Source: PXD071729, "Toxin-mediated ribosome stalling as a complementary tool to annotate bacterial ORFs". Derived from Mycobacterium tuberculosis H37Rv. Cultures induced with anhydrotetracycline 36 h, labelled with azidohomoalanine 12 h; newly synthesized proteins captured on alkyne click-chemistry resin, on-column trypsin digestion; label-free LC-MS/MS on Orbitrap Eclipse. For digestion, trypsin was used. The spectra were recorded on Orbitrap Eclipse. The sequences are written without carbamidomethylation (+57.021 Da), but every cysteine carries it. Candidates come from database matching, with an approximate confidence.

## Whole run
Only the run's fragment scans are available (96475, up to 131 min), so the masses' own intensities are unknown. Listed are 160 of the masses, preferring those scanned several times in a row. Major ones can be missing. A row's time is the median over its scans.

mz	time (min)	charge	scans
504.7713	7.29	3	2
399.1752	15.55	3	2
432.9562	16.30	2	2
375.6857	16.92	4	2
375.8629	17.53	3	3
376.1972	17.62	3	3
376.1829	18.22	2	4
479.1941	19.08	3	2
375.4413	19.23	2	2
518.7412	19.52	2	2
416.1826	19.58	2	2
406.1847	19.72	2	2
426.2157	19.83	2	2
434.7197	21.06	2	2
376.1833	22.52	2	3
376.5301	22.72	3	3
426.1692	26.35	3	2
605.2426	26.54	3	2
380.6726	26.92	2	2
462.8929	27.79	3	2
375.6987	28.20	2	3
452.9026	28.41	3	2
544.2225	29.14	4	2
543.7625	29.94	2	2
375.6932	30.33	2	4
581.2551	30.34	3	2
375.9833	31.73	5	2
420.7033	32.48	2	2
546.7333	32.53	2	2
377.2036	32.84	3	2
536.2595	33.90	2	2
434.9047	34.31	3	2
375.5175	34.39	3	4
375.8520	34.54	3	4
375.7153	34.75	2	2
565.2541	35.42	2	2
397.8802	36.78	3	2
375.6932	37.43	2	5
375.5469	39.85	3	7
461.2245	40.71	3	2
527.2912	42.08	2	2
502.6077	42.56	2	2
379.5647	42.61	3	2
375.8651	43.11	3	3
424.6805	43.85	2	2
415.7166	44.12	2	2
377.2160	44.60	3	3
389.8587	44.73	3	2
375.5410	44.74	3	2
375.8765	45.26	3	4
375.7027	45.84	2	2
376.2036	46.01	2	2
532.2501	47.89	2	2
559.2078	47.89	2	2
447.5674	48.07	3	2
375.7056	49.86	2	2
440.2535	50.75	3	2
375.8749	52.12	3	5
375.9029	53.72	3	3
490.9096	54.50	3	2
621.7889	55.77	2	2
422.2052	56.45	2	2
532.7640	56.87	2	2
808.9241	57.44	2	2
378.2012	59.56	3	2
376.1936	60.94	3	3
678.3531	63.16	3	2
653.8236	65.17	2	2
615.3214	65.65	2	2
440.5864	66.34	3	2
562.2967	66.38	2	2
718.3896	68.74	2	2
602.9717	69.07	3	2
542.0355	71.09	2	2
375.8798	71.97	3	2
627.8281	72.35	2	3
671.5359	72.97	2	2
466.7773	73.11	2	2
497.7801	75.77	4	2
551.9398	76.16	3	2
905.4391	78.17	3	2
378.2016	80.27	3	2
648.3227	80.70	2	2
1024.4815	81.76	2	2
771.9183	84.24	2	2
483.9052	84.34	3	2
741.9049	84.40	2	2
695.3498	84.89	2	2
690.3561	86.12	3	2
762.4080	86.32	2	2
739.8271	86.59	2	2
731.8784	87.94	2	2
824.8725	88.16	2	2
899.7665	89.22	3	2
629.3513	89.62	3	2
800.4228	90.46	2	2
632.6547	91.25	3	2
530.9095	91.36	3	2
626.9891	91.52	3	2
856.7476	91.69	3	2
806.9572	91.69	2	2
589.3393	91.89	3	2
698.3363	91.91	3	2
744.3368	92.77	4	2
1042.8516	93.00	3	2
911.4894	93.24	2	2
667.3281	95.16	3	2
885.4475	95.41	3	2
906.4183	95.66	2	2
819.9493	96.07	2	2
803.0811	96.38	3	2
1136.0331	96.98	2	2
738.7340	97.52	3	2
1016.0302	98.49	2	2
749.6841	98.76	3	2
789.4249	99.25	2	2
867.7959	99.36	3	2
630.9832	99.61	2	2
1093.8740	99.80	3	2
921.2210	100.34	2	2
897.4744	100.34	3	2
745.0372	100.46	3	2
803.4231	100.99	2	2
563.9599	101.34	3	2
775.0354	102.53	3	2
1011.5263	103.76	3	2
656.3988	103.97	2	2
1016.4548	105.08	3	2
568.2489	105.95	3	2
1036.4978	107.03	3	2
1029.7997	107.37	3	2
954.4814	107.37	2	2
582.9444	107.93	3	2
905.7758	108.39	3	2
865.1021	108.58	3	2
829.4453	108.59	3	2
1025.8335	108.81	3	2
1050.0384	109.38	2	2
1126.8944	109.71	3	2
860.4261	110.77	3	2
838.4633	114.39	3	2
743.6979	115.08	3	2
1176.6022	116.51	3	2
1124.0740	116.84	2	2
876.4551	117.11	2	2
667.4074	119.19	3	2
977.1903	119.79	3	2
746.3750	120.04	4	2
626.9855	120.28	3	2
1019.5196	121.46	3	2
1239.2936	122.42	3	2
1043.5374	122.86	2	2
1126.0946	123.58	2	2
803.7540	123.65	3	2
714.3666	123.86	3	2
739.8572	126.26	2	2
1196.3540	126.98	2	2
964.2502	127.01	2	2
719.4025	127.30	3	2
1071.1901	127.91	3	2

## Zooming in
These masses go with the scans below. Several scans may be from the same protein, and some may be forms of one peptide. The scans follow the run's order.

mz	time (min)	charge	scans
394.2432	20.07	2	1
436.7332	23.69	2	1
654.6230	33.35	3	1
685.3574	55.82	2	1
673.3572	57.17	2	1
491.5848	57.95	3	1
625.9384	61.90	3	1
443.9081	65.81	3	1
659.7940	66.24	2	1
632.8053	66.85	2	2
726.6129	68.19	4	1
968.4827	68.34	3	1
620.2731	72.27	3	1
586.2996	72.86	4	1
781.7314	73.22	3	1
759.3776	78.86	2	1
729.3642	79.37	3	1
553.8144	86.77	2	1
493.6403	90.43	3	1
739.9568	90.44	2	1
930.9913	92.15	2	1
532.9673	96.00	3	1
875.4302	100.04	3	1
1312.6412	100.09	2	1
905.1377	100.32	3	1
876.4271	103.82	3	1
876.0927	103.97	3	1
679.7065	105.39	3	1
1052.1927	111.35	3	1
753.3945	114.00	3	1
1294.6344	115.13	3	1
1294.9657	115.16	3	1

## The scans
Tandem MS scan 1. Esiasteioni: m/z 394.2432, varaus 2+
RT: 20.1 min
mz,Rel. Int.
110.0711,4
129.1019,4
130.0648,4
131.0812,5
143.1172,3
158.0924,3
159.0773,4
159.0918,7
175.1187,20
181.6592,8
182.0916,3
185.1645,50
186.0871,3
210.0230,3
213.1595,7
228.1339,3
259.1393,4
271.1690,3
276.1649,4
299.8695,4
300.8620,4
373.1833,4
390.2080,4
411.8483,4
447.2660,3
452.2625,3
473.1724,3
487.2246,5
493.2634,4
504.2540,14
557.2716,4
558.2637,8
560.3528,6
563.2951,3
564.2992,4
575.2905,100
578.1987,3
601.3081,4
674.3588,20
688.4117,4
Ion assignments: 175.1187 (y1 +R) | 447.2660 (y4 +SGK) | 560.3528 (y5 +L) | 688.4117 (y6 +Q) | 228.1339 (b2 +VQ) | 158.0924 (y1-NH3)
Putative peptide: VQLSGKR
Confidence in the match: 90%

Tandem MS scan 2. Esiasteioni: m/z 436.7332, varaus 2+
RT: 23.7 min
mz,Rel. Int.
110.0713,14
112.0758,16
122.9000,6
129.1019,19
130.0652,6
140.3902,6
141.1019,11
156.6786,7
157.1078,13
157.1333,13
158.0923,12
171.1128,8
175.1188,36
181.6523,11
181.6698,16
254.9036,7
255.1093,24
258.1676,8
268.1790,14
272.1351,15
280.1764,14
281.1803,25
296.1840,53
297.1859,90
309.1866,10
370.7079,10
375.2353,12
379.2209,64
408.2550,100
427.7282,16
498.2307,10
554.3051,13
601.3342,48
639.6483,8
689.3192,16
Ion assignments: 175.1188 (y1 +R) | 375.2353 (y3 +IS) | 601.3342 (y5 +PE) | 379.2209 (y6^2 +R) | 272.1351 (b2 +DR) | 498.2307 (b4 +PE) | 157.1078 (y1-H2O) | 158.0923 (y1-NH3) | 370.7079 (y6-NH3^2) | 255.1093 (b2-NH3) | 427.7282 (parent-H2O^2)
Putative peptide: DRPEISR
Confidence in the match: 60%
Alternative assignments: none of these (40%)

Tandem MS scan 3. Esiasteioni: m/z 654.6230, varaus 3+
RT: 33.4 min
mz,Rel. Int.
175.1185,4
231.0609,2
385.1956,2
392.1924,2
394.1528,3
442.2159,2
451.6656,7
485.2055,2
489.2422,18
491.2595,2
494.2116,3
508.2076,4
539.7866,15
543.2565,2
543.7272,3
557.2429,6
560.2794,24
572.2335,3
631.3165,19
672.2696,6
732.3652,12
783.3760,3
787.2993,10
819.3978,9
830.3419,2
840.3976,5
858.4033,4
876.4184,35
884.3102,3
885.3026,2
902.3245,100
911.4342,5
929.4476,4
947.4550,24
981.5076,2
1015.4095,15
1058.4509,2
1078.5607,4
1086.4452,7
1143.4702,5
Ion assignments: 175.1185 (y1 +R) | 489.2422 (y4 +GQE) | 560.2794 (y5 +A) | 631.3165 (y6 +A) | 732.3652 (y7 +T) | 819.3978 (y8 +S) | 876.4184 (y9 +G) | 947.4550 (y10 +A) | 385.1956 (b5) | 442.2159 (b6 +G) | 557.2429 (b7 +D) | 672.2696 (b8 +D) | 787.2993 (b9 +D) | 394.1528 (b9^2) | 902.3245 (b10 +D) | 451.6656 (b10^2) | 1015.4095 (b11 +I) | 508.2076 (b11^2) | 1086.4452 (b12 +A) | 543.7272 (b12^2) | 1143.4702 (b13 +G) | 572.2335 (b13^2) | 543.2565 (y5-NH3) | 858.4033 (y9-H2O) | 929.4476 (y10-H2O) | 884.3102 (b10-H2O) | 885.3026 (b10-NH3) | 1058.4509 (a12) | 231.0609 (DD internal)
Putative peptide: RGGGGGDDDDIAGSTAAGQER
Confidence in the match: 99%

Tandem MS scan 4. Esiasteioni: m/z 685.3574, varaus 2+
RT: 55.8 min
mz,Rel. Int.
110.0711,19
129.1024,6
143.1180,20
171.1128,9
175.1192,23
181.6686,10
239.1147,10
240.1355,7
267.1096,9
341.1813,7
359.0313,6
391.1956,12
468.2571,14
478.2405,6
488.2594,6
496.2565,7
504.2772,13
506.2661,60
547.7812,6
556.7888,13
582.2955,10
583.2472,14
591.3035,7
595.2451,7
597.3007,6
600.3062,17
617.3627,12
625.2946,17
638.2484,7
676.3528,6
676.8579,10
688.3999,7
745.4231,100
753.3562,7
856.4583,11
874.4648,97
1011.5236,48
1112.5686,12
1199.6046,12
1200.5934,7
Ion assignments: 175.1192 (y1 +R) | 391.1956 (y3 +SE) | 504.2772 (y4 +L) | 617.3627 (y5 +L) | 688.3999 (y6 +A) | 745.4231 (y7 +G) | 874.4648 (y8 +E) | 1011.5236 (y9 +H) | 506.2661 (y9^2) | 1112.5686 (y10 +T) | 556.7888 (y10^2) | 1199.6046 (y11 +S) | 600.3062 (y11^2) | 171.1128 (b2 +GL) | 496.2565 (b5 +STH) | 625.2946 (b6 +E) | 753.3562 (b8 +GA) | 856.4583 (y8-H2O) | 547.7812 (y10-H2O^2) | 591.3035 (y11-H2O^2) | 240.1355 (b3-H2O) | 341.1813 (b4-H2O) | 478.2405 (b5-H2O) | 143.1180 (a2) | 468.2571 (a5) | 597.3007 (a6) | 676.3528 (parent-H2O^2) | 239.1147 (TH internal) | 267.1096 (HE internal) | 110.0711 (immonium H) | 676.8579 (parent-H2O^2 isotope)
Putative peptide: GLSTHEGALLSER
Confidence in the match: 99%

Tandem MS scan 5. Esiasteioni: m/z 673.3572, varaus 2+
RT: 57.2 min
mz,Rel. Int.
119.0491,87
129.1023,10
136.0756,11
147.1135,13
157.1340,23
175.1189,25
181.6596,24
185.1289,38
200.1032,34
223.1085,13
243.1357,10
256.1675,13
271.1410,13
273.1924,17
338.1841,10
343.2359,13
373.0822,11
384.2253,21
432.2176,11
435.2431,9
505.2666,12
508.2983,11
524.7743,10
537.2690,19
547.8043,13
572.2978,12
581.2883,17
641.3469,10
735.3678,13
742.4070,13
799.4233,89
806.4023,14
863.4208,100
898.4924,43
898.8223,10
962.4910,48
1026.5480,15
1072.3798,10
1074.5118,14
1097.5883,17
Ion assignments: 175.1189 (y1 +R) | 435.2431 (y3 +LM(ox)) | 572.2978 (y4 +H) | 735.3678 (y5 +Y) | 806.4023 (y6 +A) | 863.4208 (y7 +G) | 432.2176 (y7^2) | 962.4910 (y8 +V) | 581.2883 (y10^2 +AQ) | 185.1289 (b2 +LA) | 256.1675 (b3 +A) | 384.2253 (b4 +Q) | 508.2983 (y4-CH4SO) | 742.4070 (y6-CH4SO) | 799.4233 (y7-CH4SO) | 898.4924 (y8-CH4SO) | 1026.5480 (y9-CH4SO) | 537.2690 (y9-NH3^2) | 1097.5883 (y10-CH4SO) | 157.1340 (a2) | 200.1032 (AQ internal) | 271.1410 (AAQ internal) | 136.0756 (immonium Y)
Putative peptide: LAAQVGAYHLM(ox)R
Confidence in the match: 99%

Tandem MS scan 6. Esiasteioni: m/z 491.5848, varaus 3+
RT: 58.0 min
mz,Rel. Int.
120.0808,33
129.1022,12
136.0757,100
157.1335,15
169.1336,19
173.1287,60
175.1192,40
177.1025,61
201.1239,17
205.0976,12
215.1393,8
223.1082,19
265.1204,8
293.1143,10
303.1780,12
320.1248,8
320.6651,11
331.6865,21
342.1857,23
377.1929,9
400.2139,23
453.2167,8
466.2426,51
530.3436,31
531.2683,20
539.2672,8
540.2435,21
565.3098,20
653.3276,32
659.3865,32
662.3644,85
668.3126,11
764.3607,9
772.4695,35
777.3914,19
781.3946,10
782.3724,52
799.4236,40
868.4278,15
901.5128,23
Ion assignments: 175.1192 (y1 +R) | 530.3436 (y5) | 659.3865 (y6 +E) | 772.4695 (y7 +L) | 901.5128 (y8 +E) | 320.1248 (b3-H2O) | 223.1082 (a2) | 136.0757 (immonium Y)
Putative peptide: YSSAYELEGAVKR
Confidence in the match: 90%

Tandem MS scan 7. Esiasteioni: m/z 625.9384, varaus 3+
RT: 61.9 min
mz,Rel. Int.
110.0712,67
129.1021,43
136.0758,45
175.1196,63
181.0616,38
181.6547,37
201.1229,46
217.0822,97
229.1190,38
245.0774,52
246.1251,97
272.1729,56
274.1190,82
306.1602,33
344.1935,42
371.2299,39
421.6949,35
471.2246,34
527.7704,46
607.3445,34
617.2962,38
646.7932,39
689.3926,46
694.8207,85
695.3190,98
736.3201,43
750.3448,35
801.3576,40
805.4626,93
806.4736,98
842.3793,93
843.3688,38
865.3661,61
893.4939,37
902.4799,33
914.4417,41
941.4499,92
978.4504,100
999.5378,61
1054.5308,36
Ion assignments: 175.1196 (y1 +R) | 842.3793 (y7) | 421.6949 (y7^2) | 941.4499 (y8 +V) | 471.2246 (y8^2) | 1054.5308 (y9 +L) | 527.7704 (y9^2) | 245.0774 (b2 +DE) | 217.0822 (a2) | 110.0712 (immonium H)
Putative peptide: DEENM(ox)WLVTDHQGER isolated at M+1
Confidence in the match: 65%
Alternative assignments: DEENMW(ox)LVTDHQGER isolated at M+1 (15%); none of these (20%)

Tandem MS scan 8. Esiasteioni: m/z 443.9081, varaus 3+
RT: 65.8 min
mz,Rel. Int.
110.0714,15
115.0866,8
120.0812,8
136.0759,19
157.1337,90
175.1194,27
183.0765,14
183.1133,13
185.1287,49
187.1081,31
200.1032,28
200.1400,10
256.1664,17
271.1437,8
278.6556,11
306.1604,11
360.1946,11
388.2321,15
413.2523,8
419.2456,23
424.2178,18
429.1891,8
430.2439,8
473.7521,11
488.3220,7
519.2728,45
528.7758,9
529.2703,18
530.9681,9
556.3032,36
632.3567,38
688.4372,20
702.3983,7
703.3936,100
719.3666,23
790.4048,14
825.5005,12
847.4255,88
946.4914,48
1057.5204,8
Compared with scan 5, this peptide measures about 16.00 Da lighter. The peaks in common include that scan's b2, b3 and y1. Shifted by that mass: scan 5's y3 to 419.2456, y4 to 556.3032, y5 to 719.3666, y6 to 790.4048, y7 to 847.4255.
Ion assignments: 175.1194 (y1 +R) | 306.1604 (y2 +M) | 419.2456 (y3 +L) | 556.3032 (y4 +H) | 278.6556 (y4^2) | 719.3666 (y5 +Y) | 790.4048 (y6 +A) | 847.4255 (y7 +G) | 424.2178 (y7^2) | 946.4914 (y8 +V) | 473.7521 (y8^2) | 185.1287 (b2 +LA) | 256.1664 (b3 +A) | 1057.5204 (y9-NH3) | 529.2703 (y9-NH3^2) | 157.1337 (a2) | 200.1032 (AQ internal) | 429.1891 (GAYH internal) | 110.0714 (immonium H) | 136.0759 (immonium Y)
Putative peptide: LAAQVGAYHLMR
Confidence in the match: 99%

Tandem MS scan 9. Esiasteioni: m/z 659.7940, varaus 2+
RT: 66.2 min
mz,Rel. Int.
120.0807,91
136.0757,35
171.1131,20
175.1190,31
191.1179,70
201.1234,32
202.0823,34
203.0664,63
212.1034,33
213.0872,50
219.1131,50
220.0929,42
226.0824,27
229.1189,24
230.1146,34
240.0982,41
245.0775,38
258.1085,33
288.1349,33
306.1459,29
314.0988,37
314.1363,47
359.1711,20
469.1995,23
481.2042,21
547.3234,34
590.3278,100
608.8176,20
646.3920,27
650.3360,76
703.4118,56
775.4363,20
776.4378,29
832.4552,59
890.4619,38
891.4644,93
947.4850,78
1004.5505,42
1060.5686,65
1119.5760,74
Ion assignments: 220.0929 (y2 +NS) | 219.1131 (b2 +FA) | 306.1459 (b3 +S) | 202.0823 (y2-H2O) | 203.0664 (y2-NH3) | 288.1349 (b3-H2O) | 359.1711 (b4-H2O) | 191.1179 (a2) | 212.1034 (ASA-H2O internal) | 230.1146 (ASA internal) | 120.0807 (immonium F) | 136.0757 (immonium Y)
Putative peptide: FASAYTESLENS
Confidence in the match: 90%
Another precursor seems to contribute: TPDIDEVGITTR (2+), giving 175.1190 (y1) | 314.1363 (b3) | 547.3234 (y5) | 646.3920 (y6) | 775.4363 (y7) | 890.4619 (y8)

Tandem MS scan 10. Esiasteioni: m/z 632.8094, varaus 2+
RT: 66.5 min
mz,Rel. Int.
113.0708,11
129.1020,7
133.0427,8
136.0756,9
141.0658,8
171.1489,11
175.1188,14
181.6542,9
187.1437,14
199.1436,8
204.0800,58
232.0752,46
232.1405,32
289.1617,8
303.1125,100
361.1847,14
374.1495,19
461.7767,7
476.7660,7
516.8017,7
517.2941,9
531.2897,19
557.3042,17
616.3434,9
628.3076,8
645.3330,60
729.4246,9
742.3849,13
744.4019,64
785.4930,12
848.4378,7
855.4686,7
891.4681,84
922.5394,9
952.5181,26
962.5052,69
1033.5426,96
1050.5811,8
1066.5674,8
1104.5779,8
Ion assignments: 175.1188 (y1 +R) | 232.1405 (y2 +G) | 361.1847 (y3 +E) | 531.2897 (y5 +GI) | 645.3330 (y6 +N) | 744.4019 (y7 +V) | 891.4681 (y8 +F) | 962.5052 (y9 +A) | 1033.5426 (y10 +A) | 1104.5779 (y11 +A) | 232.0752 (b2 +CA) | 303.1125 (b3 +A) | 374.1495 (b4 +A) | 628.3076 (y6-NH3) | 133.0427 (a1) | 204.0800 (a2)
Putative peptide: CAAAFVNGIEGR
Confidence in the match: 99%

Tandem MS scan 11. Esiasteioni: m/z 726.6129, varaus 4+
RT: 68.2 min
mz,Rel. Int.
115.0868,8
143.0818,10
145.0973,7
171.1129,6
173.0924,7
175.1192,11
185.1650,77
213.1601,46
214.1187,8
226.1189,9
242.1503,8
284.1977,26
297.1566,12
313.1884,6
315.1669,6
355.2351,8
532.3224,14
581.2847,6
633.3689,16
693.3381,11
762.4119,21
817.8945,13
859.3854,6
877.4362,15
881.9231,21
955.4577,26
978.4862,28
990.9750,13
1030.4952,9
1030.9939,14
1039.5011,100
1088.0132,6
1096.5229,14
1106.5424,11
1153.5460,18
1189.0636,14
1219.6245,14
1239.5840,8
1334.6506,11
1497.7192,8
Ion assignments: 175.1192 (y1 +R) | 532.3224 (y5) | 633.3689 (y6 +T) | 762.4119 (y7 +E) | 877.4362 (y8 +D) | 978.4862 (y9 +T) | 1106.5424 (y10 +Q) | 1219.6245 (y11 +L) | 1334.6506 (y12 +D) | 1497.7192 (y13 +Y) | 817.8945 (y14^2 +H) | 881.9231 (y16^2 +GA) | 955.4577 (y17^2 +F) | 990.9750 (y18^2 +A) | 1039.5011 (y19^2 +P) | 693.3381 (y19^3) | 1096.5229 (y20^2 +N) | 1153.5460 (y21^2 +N) | 1189.0636 (y22^2 +A) | 1239.5840 (y23^2 +T) | 213.1601 (b2 +IV) | 284.1977 (b3 +A) | 355.2351 (b4 +A) | 1030.4952 (y19-H2O^2) | 1030.9939 (y19-NH3^2) | 1088.0132 (y20-NH3^2) | 185.1650 (a2) | 115.0868 (AA-CO internal) | 143.0818 (AA internal) | 145.0973 (AT-CO internal) | 171.1129 (VA internal) | 173.0924 (AT internal) | 214.1187 (AAA internal) | 242.1503 (LQ internal) | 313.1884 (VAAA internal) | 315.1669 (AAAT internal) | 581.2847 (PAFGAH internal)
Putative peptide: IVAAATANNPAFGAHYDLQTDETGATKR
Confidence in the match: 99%

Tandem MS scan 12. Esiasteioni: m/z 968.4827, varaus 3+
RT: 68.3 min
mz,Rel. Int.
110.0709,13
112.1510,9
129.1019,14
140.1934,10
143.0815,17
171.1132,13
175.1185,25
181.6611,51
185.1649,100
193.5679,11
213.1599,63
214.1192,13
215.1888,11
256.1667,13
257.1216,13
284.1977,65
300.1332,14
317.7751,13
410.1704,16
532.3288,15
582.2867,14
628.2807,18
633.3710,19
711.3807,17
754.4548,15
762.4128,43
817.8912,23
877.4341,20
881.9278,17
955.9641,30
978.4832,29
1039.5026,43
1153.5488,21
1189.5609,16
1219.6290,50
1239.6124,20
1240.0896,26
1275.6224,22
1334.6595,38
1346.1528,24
The same neutral mass as scan 11, at another charge and at about the same time. Shared peaks include scan 11's y8, y9, y11, y12, y14^2, y16^2, y19^2 and y21^2.
Ion assignments: 175.1185 (y1 +R) | 532.3288 (y5) | 633.3710 (y6 +T) | 762.4128 (y7 +E) | 877.4341 (y8 +D) | 978.4832 (y9 +T) | 1219.6290 (y11 +LQ) | 1334.6595 (y12 +D) | 817.8912 (y14^2 +HY) | 881.9278 (y16^2 +GA) | 1039.5026 (y19^2 +PAF) | 1153.5488 (y21^2 +NN) | 1346.1528 (y26^2) | 213.1599 (b2 +IV) | 284.1977 (b3 +A) | 185.1649 (a2) | 143.0815 (AA internal) | 171.1132 (VA internal) | 214.1192 (AAA internal) | 300.1332 (ANN internal) | 110.0709 (immonium H)
Putative peptide: IVAAATANNPAFGAHYDLQTDETGATKR
Confidence in the match: 99%

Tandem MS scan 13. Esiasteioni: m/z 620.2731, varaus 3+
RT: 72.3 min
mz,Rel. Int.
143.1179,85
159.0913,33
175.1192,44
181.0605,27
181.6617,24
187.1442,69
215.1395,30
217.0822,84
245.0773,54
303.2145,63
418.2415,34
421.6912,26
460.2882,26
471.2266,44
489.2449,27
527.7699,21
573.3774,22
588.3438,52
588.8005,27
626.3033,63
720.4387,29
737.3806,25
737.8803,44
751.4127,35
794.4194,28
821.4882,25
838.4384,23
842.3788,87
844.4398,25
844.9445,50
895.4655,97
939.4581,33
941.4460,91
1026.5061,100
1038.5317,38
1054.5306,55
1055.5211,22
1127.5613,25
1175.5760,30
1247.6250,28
Ion assignments: 175.1192 (y1 +R) | 489.2449 (y4 +QGE) | 626.3033 (y5 +H) | 842.3788 (y7 +TD) | 421.6912 (y7^2) | 941.4460 (y8 +V) | 471.2266 (y8^2) | 1054.5306 (y9 +L) | 527.7699 (y9^2) | 245.0773 (b2 +DE) | 217.0822 (a2) | 159.0913 (immonium W)
Putative peptide: DEENMWLVTDHQGER
Confidence in the match: 99%
Another precursor seems to contribute: SDSETFLIATR (2+), giving 460.2882 (y4) | 573.3774 (y5) | 720.4387 (y6) | 821.4882 (y7)

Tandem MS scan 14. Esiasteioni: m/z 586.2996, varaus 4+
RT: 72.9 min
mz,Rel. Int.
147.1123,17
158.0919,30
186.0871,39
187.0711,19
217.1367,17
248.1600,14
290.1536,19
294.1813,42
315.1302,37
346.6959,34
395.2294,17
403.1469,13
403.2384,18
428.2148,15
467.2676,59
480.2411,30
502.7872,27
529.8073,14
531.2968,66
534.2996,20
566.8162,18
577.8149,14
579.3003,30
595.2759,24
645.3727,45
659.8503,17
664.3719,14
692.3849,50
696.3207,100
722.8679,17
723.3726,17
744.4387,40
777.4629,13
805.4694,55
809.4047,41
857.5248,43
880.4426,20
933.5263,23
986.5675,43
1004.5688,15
Ion assignments: 147.1123 (y1 +K) | 294.1813 (y2 +F) | 480.2411 (y4 +AD) | 595.2759 (y5 +D) | 696.3207 (y6 +T) | 809.4047 (y7 +I) | 880.4426 (y8 +A) | 579.3003 (b5) | 290.1536 (b5^2) | 692.3849 (b6 +L) | 346.6959 (b6^2) | 805.4694 (b7 +I) | 403.2384 (b7^2) | 933.5263 (b8 +Q) | 467.2676 (b8^2) | 1004.5688 (b9 +A) | 502.7872 (b9^2) | 531.2968 (b10^2 +G) | 566.8162 (b11^2 +A) | 659.8503 (b13^2 +GE) | 722.8679 (b15-H2O^2) | 187.0711 (GE internal) | 403.1469 (TDAD internal) | 723.3726 (b15-H2O^2 isotope)
Putative peptide: RGHEVLIQAGAGEGSAITDADFK
Confidence in the match: 99%
Another precursor seems to contribute: NAELVHIFTK (2+), giving 186.0871 (b2) | 248.1600 (y2) | 315.1302 (b3) | 395.2294 (y3) | 428.2148 (b4) | 645.3727 (y5) | 744.4387 (y6) | 857.5248 (y7) | 986.5675 (y8)

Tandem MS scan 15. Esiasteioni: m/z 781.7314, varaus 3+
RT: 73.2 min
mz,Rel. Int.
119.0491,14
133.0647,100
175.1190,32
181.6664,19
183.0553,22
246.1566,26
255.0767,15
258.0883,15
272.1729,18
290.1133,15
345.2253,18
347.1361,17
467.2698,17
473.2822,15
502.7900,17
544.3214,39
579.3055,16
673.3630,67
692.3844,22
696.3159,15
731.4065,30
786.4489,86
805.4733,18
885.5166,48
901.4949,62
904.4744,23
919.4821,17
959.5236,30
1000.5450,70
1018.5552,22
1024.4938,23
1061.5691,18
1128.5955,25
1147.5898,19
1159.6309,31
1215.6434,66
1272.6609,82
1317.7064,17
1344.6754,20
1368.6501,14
Ion assignments: 696.3159 (y6) | 1024.4938 (y10) | 579.3055 (b5) | 692.3844 (b6 +L) | 805.4733 (b7 +I) | 467.2698 (b8^2 +Q) | 502.7900 (b9^2 +A) | 1061.5691 (b10 +G)
Putative peptide: RGHEVLIQAGAGEGSAITDADFK isolated at M+1
Confidence in the match: 90%

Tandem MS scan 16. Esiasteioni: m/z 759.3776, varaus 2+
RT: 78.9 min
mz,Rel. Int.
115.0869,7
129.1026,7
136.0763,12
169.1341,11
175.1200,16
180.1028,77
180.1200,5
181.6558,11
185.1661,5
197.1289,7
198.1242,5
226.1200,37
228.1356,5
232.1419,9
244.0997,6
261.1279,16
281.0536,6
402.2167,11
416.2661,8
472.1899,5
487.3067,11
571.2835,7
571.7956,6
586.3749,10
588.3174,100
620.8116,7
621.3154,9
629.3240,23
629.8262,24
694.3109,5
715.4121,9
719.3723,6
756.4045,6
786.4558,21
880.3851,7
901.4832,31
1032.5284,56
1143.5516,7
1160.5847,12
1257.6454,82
Ion assignments: 175.1200 (y1 +R) | 232.1419 (y2 +G) | 416.2661 (y4 +AL) | 487.3067 (y5 +A) | 586.3749 (y6 +V) | 715.4121 (y7 +E) | 786.4558 (y8 +A) | 901.4832 (y9 +D) | 1032.5284 (y10 +M) | 1160.5847 (y11 +Q) | 1257.6454 (y12 +P) | 629.3240 (y12^2) | 261.1279 (b2 +LM(ox)) | 1143.5516 (y11-NH3) | 571.7956 (y11-H2O^2) | 620.8116 (y12-NH3^2) | 197.1289 (b2-CH4SO) | 198.1242 (PQ-CO internal) | 226.1200 (PQ internal) | 472.1899 (PQMD internal) | 621.3154 (y12-NH3^2 isotope) | 629.8262 (y12^2 isotope)
Putative peptide: LM(ox)PQMDAEVAALGR
Confidence in the match: 99%

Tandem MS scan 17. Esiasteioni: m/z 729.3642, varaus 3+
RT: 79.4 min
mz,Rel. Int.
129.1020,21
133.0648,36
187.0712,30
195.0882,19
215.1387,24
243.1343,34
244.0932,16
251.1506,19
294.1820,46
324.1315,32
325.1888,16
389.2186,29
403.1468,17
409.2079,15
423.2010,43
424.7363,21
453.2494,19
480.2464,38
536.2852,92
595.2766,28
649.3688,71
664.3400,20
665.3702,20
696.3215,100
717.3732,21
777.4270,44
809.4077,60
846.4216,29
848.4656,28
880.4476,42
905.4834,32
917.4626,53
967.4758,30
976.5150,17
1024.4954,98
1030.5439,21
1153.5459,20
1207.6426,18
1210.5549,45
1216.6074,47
Against scan 14, this peptide measures about 156.10 Da lighter. Recurring here: scan 14's y2, y4, y5, y6, y7 and y8. Moved by the same mass, divided by the ion's charge: scan 14's b5 to 423.2010 (b4 here), b6 to 536.2852 (b5 here), b7 to 649.3688 (b6 here), b7^2 to 325.1888 (b6^2 here), b8 to 777.4270 (b7 here).
Ion assignments: 294.1820 (y2 +FK) | 409.2079 (y3 +D) | 480.2464 (y4 +A) | 595.2766 (y5 +D) | 696.3215 (y6 +T) | 809.4077 (y7 +I) | 880.4476 (y8 +A) | 967.4758 (y9 +S) | 1024.4954 (y10 +G) | 1153.5459 (y11 +E) | 1210.5549 (y12 +G) | 195.0882 (b2 +GH) | 324.1315 (b3 +E) | 423.2010 (b4 +V) | 536.2852 (b5 +L) | 649.3688 (b6 +I) | 325.1888 (b6^2) | 777.4270 (b7 +Q) | 389.2186 (b7^2) | 848.4656 (b8 +A) | 424.7363 (b8^2) | 905.4834 (b9 +G) | 453.2494 (b9^2) | 976.5150 (b10 +A) | 129.1020 (y1-H2O) | 187.0712 (GE internal) | 215.1387 (IT internal) | 244.0932 (GEG internal) | 403.1468 (TDAD internal)
Putative peptide: GHEVLIQAGAGEGSAITDADFK
Confidence in the match: 99%

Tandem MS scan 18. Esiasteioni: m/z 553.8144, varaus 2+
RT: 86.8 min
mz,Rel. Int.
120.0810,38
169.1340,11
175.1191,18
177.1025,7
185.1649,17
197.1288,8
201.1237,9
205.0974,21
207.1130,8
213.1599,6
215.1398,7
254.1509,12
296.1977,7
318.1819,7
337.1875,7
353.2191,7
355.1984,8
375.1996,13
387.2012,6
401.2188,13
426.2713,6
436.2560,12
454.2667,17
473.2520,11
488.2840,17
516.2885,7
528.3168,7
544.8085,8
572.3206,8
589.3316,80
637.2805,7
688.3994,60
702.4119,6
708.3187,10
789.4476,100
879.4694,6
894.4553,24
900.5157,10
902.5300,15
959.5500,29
Ion assignments: 175.1191 (y1 +R) | 375.1996 (y3 +AE) | 488.2840 (y4 +L) | 589.3316 (y5 +T) | 688.3994 (y6 +V) | 789.4476 (y7 +T) | 902.5300 (y8 +L) | 959.5500 (y9 +G) | 205.0974 (b2 +FG) | 318.1819 (b3 +L) | 401.2188 (b4-H2O) | 177.1025 (a2) | 544.8085 (parent-H2O^2) | 197.1288 (LT-H2O internal) | 201.1237 (TV internal) | 215.1398 (LT internal) | 120.0810 (immonium F)
Putative peptide: FGLTVTLAER
Confidence in the match: 99%

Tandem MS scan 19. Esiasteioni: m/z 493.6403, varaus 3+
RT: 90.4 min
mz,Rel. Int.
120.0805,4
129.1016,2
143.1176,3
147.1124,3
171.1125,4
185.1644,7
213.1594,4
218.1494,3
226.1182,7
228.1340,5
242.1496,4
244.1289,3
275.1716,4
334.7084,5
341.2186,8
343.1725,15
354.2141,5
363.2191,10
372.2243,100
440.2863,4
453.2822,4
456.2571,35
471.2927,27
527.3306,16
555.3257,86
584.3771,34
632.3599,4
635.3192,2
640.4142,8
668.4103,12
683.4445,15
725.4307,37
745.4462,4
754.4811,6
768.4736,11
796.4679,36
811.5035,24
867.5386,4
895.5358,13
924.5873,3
Ion assignments: 147.1124 (y1 +K) | 218.1494 (y2 +A) | 275.1716 (y3 +G) | 372.2243 (y4 +P) | 471.2927 (y5 +V) | 584.3771 (y6 +L) | 683.4445 (y7 +V) | 754.4811 (y8 +A) | 811.5035 (y9 +G) | 924.5873 (y10 +I) | 343.1725 (b3 +RAD) | 456.2571 (b4 +L) | 555.3257 (b5 +V) | 668.4103 (b6 +I) | 334.7084 (b6^2) | 725.4307 (b7 +G) | 363.2191 (b7^2) | 796.4679 (b8 +A) | 895.5358 (b9 +V) | 129.1016 (y1-H2O) | 354.2141 (b7-H2O^2) | 527.3306 (a5) | 640.4142 (a6) | 768.4736 (a8) | 867.5386 (a9) | 143.1176 (IG-CO internal) | 171.1125 (IG internal) | 185.1644 (LV-CO internal) | 213.1594 (LV internal) | 226.1182 (PGA internal) | 228.1340 (GAV internal) | 242.1496 (IGA internal) | 341.2186 (VIGA internal)
Putative peptide: RADLVIGAVLVPGAK
Confidence in the match: 99%

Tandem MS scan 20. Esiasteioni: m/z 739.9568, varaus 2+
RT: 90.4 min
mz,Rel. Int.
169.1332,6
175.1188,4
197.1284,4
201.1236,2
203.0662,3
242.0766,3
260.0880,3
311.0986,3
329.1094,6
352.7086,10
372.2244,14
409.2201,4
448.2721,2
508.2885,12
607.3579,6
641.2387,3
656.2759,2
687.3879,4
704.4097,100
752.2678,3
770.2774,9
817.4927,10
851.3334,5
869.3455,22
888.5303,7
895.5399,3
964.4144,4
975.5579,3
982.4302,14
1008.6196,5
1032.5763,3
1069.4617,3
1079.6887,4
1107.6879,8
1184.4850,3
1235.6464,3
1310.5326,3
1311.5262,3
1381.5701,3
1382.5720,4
Ion assignments: 372.2244 (y4) | 895.5399 (b9) | 448.2721 (b9^2) | 1008.6196 (b10 +L) | 1107.6879 (b11 +V) | 201.1236 (y2-NH3) | 1079.6887 (a11)
Putative peptide: RADLVIGAVLVPGAK
Confidence in the match: 60%
Alternative assignments: none of these (40%)
Another precursor seems to contribute: EVDHCEVISDGSAIPVVSFR (3+), giving 175.1188 (y1) | 409.2201 (y3) | 508.2885 (y4) | 607.3579 (y5) | 641.2387 (b5) | 704.4097 (y6) | 770.2774 (b6) | 817.4927 (y7) | 869.3455 (b7) | 888.5303 (y8) | 975.5579 (y9) | 982.4302 (b8) | 1069.4617 (b9) | 1184.4850 (b10)

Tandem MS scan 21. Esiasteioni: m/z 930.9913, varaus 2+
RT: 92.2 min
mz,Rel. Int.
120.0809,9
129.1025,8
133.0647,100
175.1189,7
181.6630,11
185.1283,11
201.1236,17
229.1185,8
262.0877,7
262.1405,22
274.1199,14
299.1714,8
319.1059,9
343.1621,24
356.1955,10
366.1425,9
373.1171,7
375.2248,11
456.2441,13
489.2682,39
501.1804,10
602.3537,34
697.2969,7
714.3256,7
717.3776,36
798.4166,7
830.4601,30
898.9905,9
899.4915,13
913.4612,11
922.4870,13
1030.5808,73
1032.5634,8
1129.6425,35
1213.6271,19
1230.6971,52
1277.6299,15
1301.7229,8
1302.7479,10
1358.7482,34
Ion assignments: 262.1405 (y2 +DK) | 375.2248 (y3 +I) | 489.2682 (y4 +N) | 602.3537 (y5 +I) | 717.3776 (y6 +D) | 830.4601 (y7 +L) | 1030.5808 (y9 +TV) | 1129.6425 (y10 +V) | 1230.6971 (y11 +T) | 1301.7229 (y12 +A) | 1358.7482 (y13 +G) | 185.1283 (b2 +IA) | 299.1714 (b3 +N) | 356.1955 (b4 +G) | 129.1025 (y1-H2O) | 714.3256 (b8-H2O) | 898.9905 (parent-CH4SO^2) | 922.4870 (parent-NH3^2) | 201.1236 (TV internal) | 229.1185 (LD internal) | 262.0877 (GM(ox)G internal) | 319.1059 (NGM(ox) internal) | 343.1621 (DIN internal) | 456.2441 (LDIN internal) | 899.4915 (parent-CH4SO^2 isotope)
Putative peptide: IANGM(ox)GATVTVLDINIDK
Confidence in the match: 99%

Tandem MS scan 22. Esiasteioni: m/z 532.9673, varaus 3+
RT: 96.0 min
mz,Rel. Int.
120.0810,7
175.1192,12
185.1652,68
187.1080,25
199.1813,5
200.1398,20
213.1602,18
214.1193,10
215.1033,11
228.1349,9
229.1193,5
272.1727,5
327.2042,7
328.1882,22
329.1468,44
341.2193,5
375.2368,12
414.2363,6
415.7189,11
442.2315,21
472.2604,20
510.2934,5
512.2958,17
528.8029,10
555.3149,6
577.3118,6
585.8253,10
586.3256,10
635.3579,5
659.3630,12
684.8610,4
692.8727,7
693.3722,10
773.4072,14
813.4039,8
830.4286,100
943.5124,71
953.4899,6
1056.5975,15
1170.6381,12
Ion assignments: 175.1192 (y1 +R) | 375.2368 (y3 +TV) | 512.2958 (y4 +H) | 659.3630 (y5 +F) | 773.4072 (y6 +N) | 830.4286 (y7 +G) | 415.7189 (y7^2) | 943.5124 (y8 +L) | 472.2604 (y8^2) | 1056.5975 (y9 +L) | 528.8029 (y9^2) | 1170.6381 (y10 +N) | 585.8253 (y10^2) | 635.3579 (y11^2 +V) | 692.8727 (y12^2 +D) | 213.1602 (b2 +VL) | 328.1882 (b3 +D) | 813.4039 (y7-NH3) | 577.3118 (y10-NH3^2) | 185.1652 (a2) | 187.1080 (DV-CO internal) | 200.1398 (NL-CO internal) | 214.1193 (VN internal) | 215.1033 (DV internal) | 228.1349 (NL internal) | 229.1193 (LD internal) | 327.2042 (VNL internal) | 329.1468 (DVN internal) | 341.2193 (NLL internal) | 442.2315 (LDVN internal) | 120.0810 (immonium F) | 586.3256 (y10^2 isotope) | 693.3722 (y12^2 isotope)
Putative peptide: VLDVNLLGNFHTVR
Confidence in the match: 99%

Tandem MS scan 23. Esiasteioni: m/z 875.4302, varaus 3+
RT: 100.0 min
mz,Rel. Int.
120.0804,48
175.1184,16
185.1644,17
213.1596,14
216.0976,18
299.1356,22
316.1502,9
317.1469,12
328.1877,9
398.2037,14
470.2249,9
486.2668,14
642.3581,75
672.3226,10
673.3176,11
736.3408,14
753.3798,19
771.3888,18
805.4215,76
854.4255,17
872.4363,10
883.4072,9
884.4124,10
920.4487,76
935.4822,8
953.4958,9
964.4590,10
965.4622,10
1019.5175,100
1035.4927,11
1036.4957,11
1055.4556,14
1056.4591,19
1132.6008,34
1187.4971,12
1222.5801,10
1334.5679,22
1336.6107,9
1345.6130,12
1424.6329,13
Ion assignments: 175.1184 (y1 +R) | 642.3581 (y6) | 805.4215 (y7 +Y) | 920.4487 (y8 +D) | 1019.5175 (y9 +V) | 1132.6008 (y10 +I) | 470.2249 (b5) | 672.3226 (b7 +TT) | 771.3888 (b8 +V) | 872.4363 (b9 +T) | 1345.6130 (b14) | 753.3798 (b8-H2O) | 854.4255 (b9-H2O) | 953.4958 (b10-H2O) | 185.1644 (IV-CO internal) | 213.1596 (IV internal) | 316.1502 (TVD internal) | 328.1877 (IVD internal) | 120.0804 (immonium F)
Putative peptide: SPVADTTVTVDSDGFIVDYPGLAER
Confidence in the match: 90%
Another precursor seems to contribute: SQTVFMGDFPMMTEK (2+), giving 216.0976 (b2) | 317.1469 (b3) | 736.3408 (y6) | 883.4072 (y7) | 1055.4556 (y9)

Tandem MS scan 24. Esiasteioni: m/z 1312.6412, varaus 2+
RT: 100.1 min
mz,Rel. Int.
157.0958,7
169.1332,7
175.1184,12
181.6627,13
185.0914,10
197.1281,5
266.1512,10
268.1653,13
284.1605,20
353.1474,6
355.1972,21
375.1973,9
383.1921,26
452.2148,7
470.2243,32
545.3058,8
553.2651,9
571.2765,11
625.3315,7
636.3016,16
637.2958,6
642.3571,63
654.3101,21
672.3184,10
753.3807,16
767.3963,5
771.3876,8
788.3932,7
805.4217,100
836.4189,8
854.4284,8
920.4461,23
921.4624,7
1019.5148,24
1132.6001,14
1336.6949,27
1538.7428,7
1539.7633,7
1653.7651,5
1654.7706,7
Same neutral mass as scan 23, at another charge and at about the same time. Recurring here: scan 23's b7, b8, y1, y6, y7, y8, y9 and y10.
Ion assignments: 175.1184 (y1 +R) | 375.1973 (y3 +AE) | 545.3058 (y5 +GL) | 642.3571 (y6 +P) | 805.4217 (y7 +Y) | 920.4461 (y8 +D) | 1019.5148 (y9 +V) | 1132.6001 (y10 +I) | 1336.6949 (y12 +GF) | 1538.7428 (y14 +SD) | 1653.7651 (y15 +D) | 185.0914 (b2 +SP) | 284.1605 (b3 +V) | 355.1972 (b4 +A) | 470.2243 (b5 +D) | 571.2765 (b6 +T) | 672.3184 (b7 +T) | 771.3876 (b8 +V) | 625.3315 (y6-NH3) | 788.3932 (y7-NH3) | 266.1512 (b3-H2O) | 452.2148 (b5-H2O) | 553.2651 (b6-H2O) | 654.3101 (b7-H2O) | 753.3807 (b8-H2O) | 854.4284 (b9-H2O) | 157.0958 (a2) | 169.1332 (PV-CO internal) | 197.1281 (PV internal) | 268.1653 (PVA internal) | 383.1921 (PVAD internal) | 1654.7706 (y15 isotope)
Putative peptide: SPVADTTVTVDSDGFIVDYPGLAER
Confidence in the match: 99%

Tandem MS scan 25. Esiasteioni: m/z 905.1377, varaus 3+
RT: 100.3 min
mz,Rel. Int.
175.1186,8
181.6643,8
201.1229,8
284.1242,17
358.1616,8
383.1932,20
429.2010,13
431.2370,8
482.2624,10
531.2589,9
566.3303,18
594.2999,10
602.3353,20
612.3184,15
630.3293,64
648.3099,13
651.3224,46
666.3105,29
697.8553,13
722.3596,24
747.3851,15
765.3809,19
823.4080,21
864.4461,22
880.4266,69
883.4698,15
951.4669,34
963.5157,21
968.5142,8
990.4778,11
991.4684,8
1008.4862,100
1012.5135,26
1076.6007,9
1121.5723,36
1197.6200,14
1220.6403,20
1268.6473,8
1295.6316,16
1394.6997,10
Ion assignments: 175.1186 (y1 +R) | 431.2370 (y4 +NAA) | 594.2999 (y5 +Y) | 651.3224 (y6 +G) | 722.3596 (y7 +A) | 823.4080 (y8 +T) | 880.4266 (y9 +G) | 951.4669 (y10 +A) | 1008.4862 (y11 +G) | 1121.5723 (y12 +I) | 1220.6403 (y13 +V) | 531.2589 (b6) | 630.3293 (b7 +V) | 883.4698 (b10 +PGV) | 1012.5135 (b11 +E) | 1295.6316 (b14 +PAD) | 1394.6997 (b15 +V) | 990.4778 (y11-H2O) | 991.4684 (y11-NH3) | 566.3303 (b7-CH4SO) | 612.3184 (b7-H2O) | 602.3353 (a7) | 284.1242 (PAD internal) | 383.1932 (PGVE internal) | 482.2624 (PADVV internal)
Putative peptide: GVLM(ox)GGVPGVEPADVVVIGAGTAGYNAAR
Confidence in the match: 99%

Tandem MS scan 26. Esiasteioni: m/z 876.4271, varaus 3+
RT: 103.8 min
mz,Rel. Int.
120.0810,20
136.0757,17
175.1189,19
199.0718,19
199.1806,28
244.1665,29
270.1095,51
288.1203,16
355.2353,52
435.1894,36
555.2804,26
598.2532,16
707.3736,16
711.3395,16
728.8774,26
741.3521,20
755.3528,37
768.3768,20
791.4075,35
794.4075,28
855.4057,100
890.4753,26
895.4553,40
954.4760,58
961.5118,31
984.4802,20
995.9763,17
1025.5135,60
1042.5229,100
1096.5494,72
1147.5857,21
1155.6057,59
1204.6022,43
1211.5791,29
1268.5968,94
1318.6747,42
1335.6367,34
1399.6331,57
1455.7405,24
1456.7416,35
Ion assignments: 175.1189 (y1 +R) | 555.2804 (y4 +HGW) | 741.3521 (y6 +AD) | 1096.5494 (y9 +LEL) | 1455.7405 (y12 +PYV) | 1268.5968 (b12) | 435.1894 (b4-H2O) | 136.0757 (immonium Y) | 1456.7416 (y12 isotope)
Putative peptide: TSTYALTNATM(ox)PYVLELADHGWR isolated at M+1
Confidence in the match: 85%
Alternative assignments: none of these (15%)

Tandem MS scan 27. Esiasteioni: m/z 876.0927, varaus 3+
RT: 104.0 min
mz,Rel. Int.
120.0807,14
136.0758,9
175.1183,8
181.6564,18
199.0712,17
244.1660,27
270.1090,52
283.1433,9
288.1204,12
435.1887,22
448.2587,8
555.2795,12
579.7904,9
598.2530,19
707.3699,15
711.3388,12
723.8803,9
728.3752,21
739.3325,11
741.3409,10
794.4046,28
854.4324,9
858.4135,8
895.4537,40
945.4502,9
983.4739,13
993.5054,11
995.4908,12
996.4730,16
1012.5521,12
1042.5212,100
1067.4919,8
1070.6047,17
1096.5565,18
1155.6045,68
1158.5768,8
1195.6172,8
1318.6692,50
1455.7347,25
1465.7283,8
Ion assignments: 175.1183 (y1 +R) | 555.2795 (y4 +HGW) | 741.3409 (y6 +AD) | 854.4324 (y7 +L) | 983.4739 (y8 +E) | 1096.5565 (y9 +L) | 1195.6172 (y10 +V) | 1455.7347 (y12 +PY) | 728.3752 (y12^2) | 995.4908 (y17^2) | 435.1887 (b4-H2O) | 136.0758 (immonium Y)
Putative peptide: TSTYALTNATM(ox)PYVLELADHGWR
Confidence in the match: 90%

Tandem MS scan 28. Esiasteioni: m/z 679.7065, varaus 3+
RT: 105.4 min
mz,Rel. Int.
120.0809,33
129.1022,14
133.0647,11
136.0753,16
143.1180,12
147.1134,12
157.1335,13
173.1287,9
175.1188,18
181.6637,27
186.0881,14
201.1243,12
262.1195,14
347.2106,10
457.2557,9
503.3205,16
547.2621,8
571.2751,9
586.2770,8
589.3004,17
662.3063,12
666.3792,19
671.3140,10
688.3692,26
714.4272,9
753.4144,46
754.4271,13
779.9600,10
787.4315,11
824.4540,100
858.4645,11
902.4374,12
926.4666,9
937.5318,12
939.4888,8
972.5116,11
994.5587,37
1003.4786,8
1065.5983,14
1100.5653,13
Ion assignments: 147.1134 (y1 +K) | 503.3205 (y5) | 666.3792 (y6 +Y) | 753.4144 (y7 +S) | 824.4540 (y8 +A) | 937.5318 (y9 +I) | 994.5587 (y10 +G) | 1065.5983 (y11 +A) | 262.1195 (b3 +FGG) | 589.3004 (b6 +IDV) | 688.3692 (b7 +V) | 787.4315 (b8 +V) | 858.4645 (b9 +A) | 972.5116 (b10 +N) | 1100.5653 (b12 +AG) | 129.1022 (y1-H2O) | 186.0881 (AN internal) | 120.0809 (immonium F) | 136.0753 (immonium Y)
Putative peptide: FGGIDVVVANAGIASYGSVLK
Confidence in the match: 99%

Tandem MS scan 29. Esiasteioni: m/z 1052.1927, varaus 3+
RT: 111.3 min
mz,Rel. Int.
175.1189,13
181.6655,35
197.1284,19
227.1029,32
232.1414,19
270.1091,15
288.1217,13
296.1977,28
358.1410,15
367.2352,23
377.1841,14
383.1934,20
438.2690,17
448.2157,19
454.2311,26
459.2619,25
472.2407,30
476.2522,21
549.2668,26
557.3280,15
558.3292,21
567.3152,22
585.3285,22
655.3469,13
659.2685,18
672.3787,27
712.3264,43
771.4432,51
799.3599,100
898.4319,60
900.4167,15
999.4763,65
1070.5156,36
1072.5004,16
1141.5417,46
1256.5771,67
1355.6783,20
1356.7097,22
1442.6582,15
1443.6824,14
Ion assignments: 175.1189 (y1 +R) | 232.1414 (y2 +G) | 448.2157 (y4 +SE) | 549.2668 (y5 +T) | 712.3264 (y6 +Y) | 799.3599 (y7 +S) | 898.4319 (y8 +V) | 999.4763 (y9 +T) | 1070.5156 (y10 +A) | 1141.5417 (y11 +A) | 1256.5771 (y12 +D) | 900.4167 (y17^2) | 288.1217 (b3 +AES) | 472.2407 (b5 +IA) | 585.3285 (b6 +L) | 270.1091 (b3-H2O) | 383.1934 (b4-H2O) | 454.2311 (b5-H2O) | 567.3152 (b6-H2O) | 557.3280 (a6) | 197.1284 (PV internal) | 227.1029 (PE internal) | 296.1977 (PVV internal) | 358.1410 (PEM internal) | 377.1841 (YVN internal) | 459.2619 (PVVY internal) | 476.2522 (VYVN internal) | 558.3292 (PVVYV internal) | 659.2685 (PEMSVD internal)
Putative peptide: AESIALPVVYVNVPEMSVDAATVSYTSEGR
Confidence in the match: 99%

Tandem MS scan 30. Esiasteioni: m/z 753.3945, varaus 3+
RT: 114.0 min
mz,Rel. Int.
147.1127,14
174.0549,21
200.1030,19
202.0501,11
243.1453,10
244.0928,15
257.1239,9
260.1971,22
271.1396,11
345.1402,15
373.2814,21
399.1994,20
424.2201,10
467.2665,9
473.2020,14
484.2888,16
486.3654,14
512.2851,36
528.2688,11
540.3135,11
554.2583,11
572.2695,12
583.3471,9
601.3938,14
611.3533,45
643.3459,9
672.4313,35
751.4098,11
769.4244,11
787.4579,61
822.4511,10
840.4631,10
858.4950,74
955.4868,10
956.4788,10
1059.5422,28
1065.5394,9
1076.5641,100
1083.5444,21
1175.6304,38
Ion assignments: 147.1127 (y1 +K) | 260.1971 (y2 +L) | 373.2814 (y3 +L) | 486.3654 (y4 +L) | 601.3938 (y5 +D) | 672.4313 (y6 +A) | 787.4579 (y7 +D) | 858.4950 (y8 +A) | 1076.5641 (y9 +W(diox)) | 1175.6304 (y10 +V) | 200.1030 (b3 +AAG) | 271.1396 (b4 +A) | 399.1994 (b5 +Q) | 512.2851 (b6 +L) | 611.3533 (b7 +V) | 769.4244 (b9 +GT) | 840.4631 (b10 +A) | 955.4868 (b11 +D) | 1083.5444 (b12 +Q) | 1059.5422 (y9-NH3) | 643.3459 (y11-H2O^2) | 751.4098 (b9-H2O) | 822.4511 (b10-H2O) | 1065.5394 (b12-H2O) | 243.1453 (a4) | 484.2888 (a6) | 244.0928 (DQ internal) | 257.1239 (GAQ internal) | 345.1402 (GTAD internal)
Putative peptide: AAGAQLVGTADQVW(diox)ADADLLLK
Confidence in the match: 90%

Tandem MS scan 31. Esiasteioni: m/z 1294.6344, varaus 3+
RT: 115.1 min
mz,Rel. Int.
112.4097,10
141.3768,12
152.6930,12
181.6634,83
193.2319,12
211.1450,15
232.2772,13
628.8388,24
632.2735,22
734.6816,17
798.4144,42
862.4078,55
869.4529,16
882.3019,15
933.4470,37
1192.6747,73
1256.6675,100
Ion assignments: 862.4078 (y8) | 933.4470 (y9 +A) | 1256.6675 (y12 +PLL) | 628.8388 (y12^2) | 632.2735 (b6) | 869.4529 (y9-CH4SO) | 1192.6747 (y12-CH4SO) | 798.4144 (y16-NH3^2) | 211.1450 (LP internal)
Putative peptide: ACTDALLDSGTTSIAYETVQTADGALPLLAPM(ox)SEVAGR
Confidence in the match: 60%
Alternative assignments: none of these (40%)

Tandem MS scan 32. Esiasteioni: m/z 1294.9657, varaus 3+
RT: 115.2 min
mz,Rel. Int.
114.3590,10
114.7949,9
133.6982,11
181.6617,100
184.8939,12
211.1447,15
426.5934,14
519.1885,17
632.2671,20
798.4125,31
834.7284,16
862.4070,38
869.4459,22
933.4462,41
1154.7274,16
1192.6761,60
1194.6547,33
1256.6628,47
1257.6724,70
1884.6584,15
Ion assignments: 862.4070 (y8) | 933.4462 (y9 +A) | 1256.6628 (y12 +PLL) | 519.1885 (b5) | 632.2671 (b6 +L) | 869.4459 (y9-CH4SO) | 798.4125 (y16-NH3^2) | 1257.6724 (y12 isotope)
Putative peptide: ACTDALLDSGTTSIAYETVQTADGALPLLAPM(ox)SEVAGR isolated at M+1
Confidence in the match: 60%
Alternative assignments: none of these (40%)

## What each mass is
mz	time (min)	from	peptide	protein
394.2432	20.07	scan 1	VQLSGKR	Conserved protein (O86358)
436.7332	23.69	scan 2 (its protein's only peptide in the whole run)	DRPEISR (uncertain)	vapC42, if the peptide is right (rests on one peptide)
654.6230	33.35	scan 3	RGGGGGDDDDIAGSTAAGQER	pup
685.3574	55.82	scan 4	GLSTHEGALLSER	ald
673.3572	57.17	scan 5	LAAQVGAYHLM(ox)R	ald
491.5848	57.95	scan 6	YSSAYELEGAVKR	ald
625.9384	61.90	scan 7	DEENM(ox)WLVTDHQGER isolated at M+1 (site uncertain)	Conserved protein (O86358)
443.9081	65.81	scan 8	LAAQVGAYHLMR	ald
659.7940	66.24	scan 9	FASAYTESLENS	Probable oxidoreductase (O33263)
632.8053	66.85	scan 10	CAAAFVNGIEGR	Probable oxidoreductase (O33263)
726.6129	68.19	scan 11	IVAAATANNPAFGAHYDLQTDETGATKR	Conserved protein (O86358)
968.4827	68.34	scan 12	IVAAATANNPAFGAHYDLQTDETGATKR	Conserved protein (O86358)
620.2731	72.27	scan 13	DEENMWLVTDHQGER	Conserved protein (O86358)
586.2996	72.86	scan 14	RGHEVLIQAGAGEGSAITDADFK	ald
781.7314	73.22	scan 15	RGHEVLIQAGAGEGSAITDADFK isolated at M+1	ald
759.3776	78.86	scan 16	LM(ox)PQMDAEVAALGR	Probable oxidoreductase (O33263)
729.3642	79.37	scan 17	GHEVLIQAGAGEGSAITDADFK	ald
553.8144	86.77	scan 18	FGLTVTLAER	Conserved protein (O86358)
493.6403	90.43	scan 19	RADLVIGAVLVPGAK	ald
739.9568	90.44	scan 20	RADLVIGAVLVPGAK (uncertain)	ald, if the peptide is right
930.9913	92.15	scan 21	IANGM(ox)GATVTVLDINIDK	ald
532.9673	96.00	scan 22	VLDVNLLGNFHTVR	Probable oxidoreductase (O33263)
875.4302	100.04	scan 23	SPVADTTVTVDSDGFIVDYPGLAER	Conserved protein (O86358)
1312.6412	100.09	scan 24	SPVADTTVTVDSDGFIVDYPGLAER	Conserved protein (O86358)
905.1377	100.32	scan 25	GVLM(ox)GGVPGVEPADVVVIGAGTAGYNAAR	ald
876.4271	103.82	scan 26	TSTYALTNATM(ox)PYVLELADHGWR isolated at M+1	ald
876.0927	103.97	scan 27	TSTYALTNATM(ox)PYVLELADHGWR	ald
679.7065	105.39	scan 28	FGGIDVVVANAGIASYGSVLK	Probable oxidoreductase (O33263)
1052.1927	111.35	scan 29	AESIALPVVYVNVPEMSVDAATVSYTSEGR	Conserved protein (O86358)
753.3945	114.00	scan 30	AAGAQLVGTADQVW(diox)ADADLLLK	ald
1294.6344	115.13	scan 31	ACTDALLDSGTTSIAYETVQTADGALPLLAPM(ox)SEVAGR (uncertain)	ald, if the peptide is right
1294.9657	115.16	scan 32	ACTDALLDSGTTSIAYETVQTADGALPLLAPM(ox)SEVAGR isolated at M+1 (uncertain)	ald, if the peptide is right

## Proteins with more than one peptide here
- Scans 1, 7, 11, 12, 13, 18, 23, 24 and 29: 6 peptides of Conserved protein (Rv3755c, O86358). These scans cover residues 32-38, 45-82, 91-105, 137-166 and 174-198 of its 199 residues.
- Scans 4, 5, 6, 8, 14, 15, 17, 19, 21, 25, 26, 27 and 30: 10 peptides of Alanine dehydrogenase (ald, P9WQB1). These scans cover residues 29-73, 140-151, 157-203, 219-245, 308-330 and 342-354 of its 371 residues. Scans 20, 31 and 32 may belong here too.
- Scans 9, 10, 16, 22 and 28: 5 peptides of Probable oxidoreductase (Rv2129c, O33263). These scans cover residues 80-100, 109-122, 221-232 and 268-293 of its 293 residues.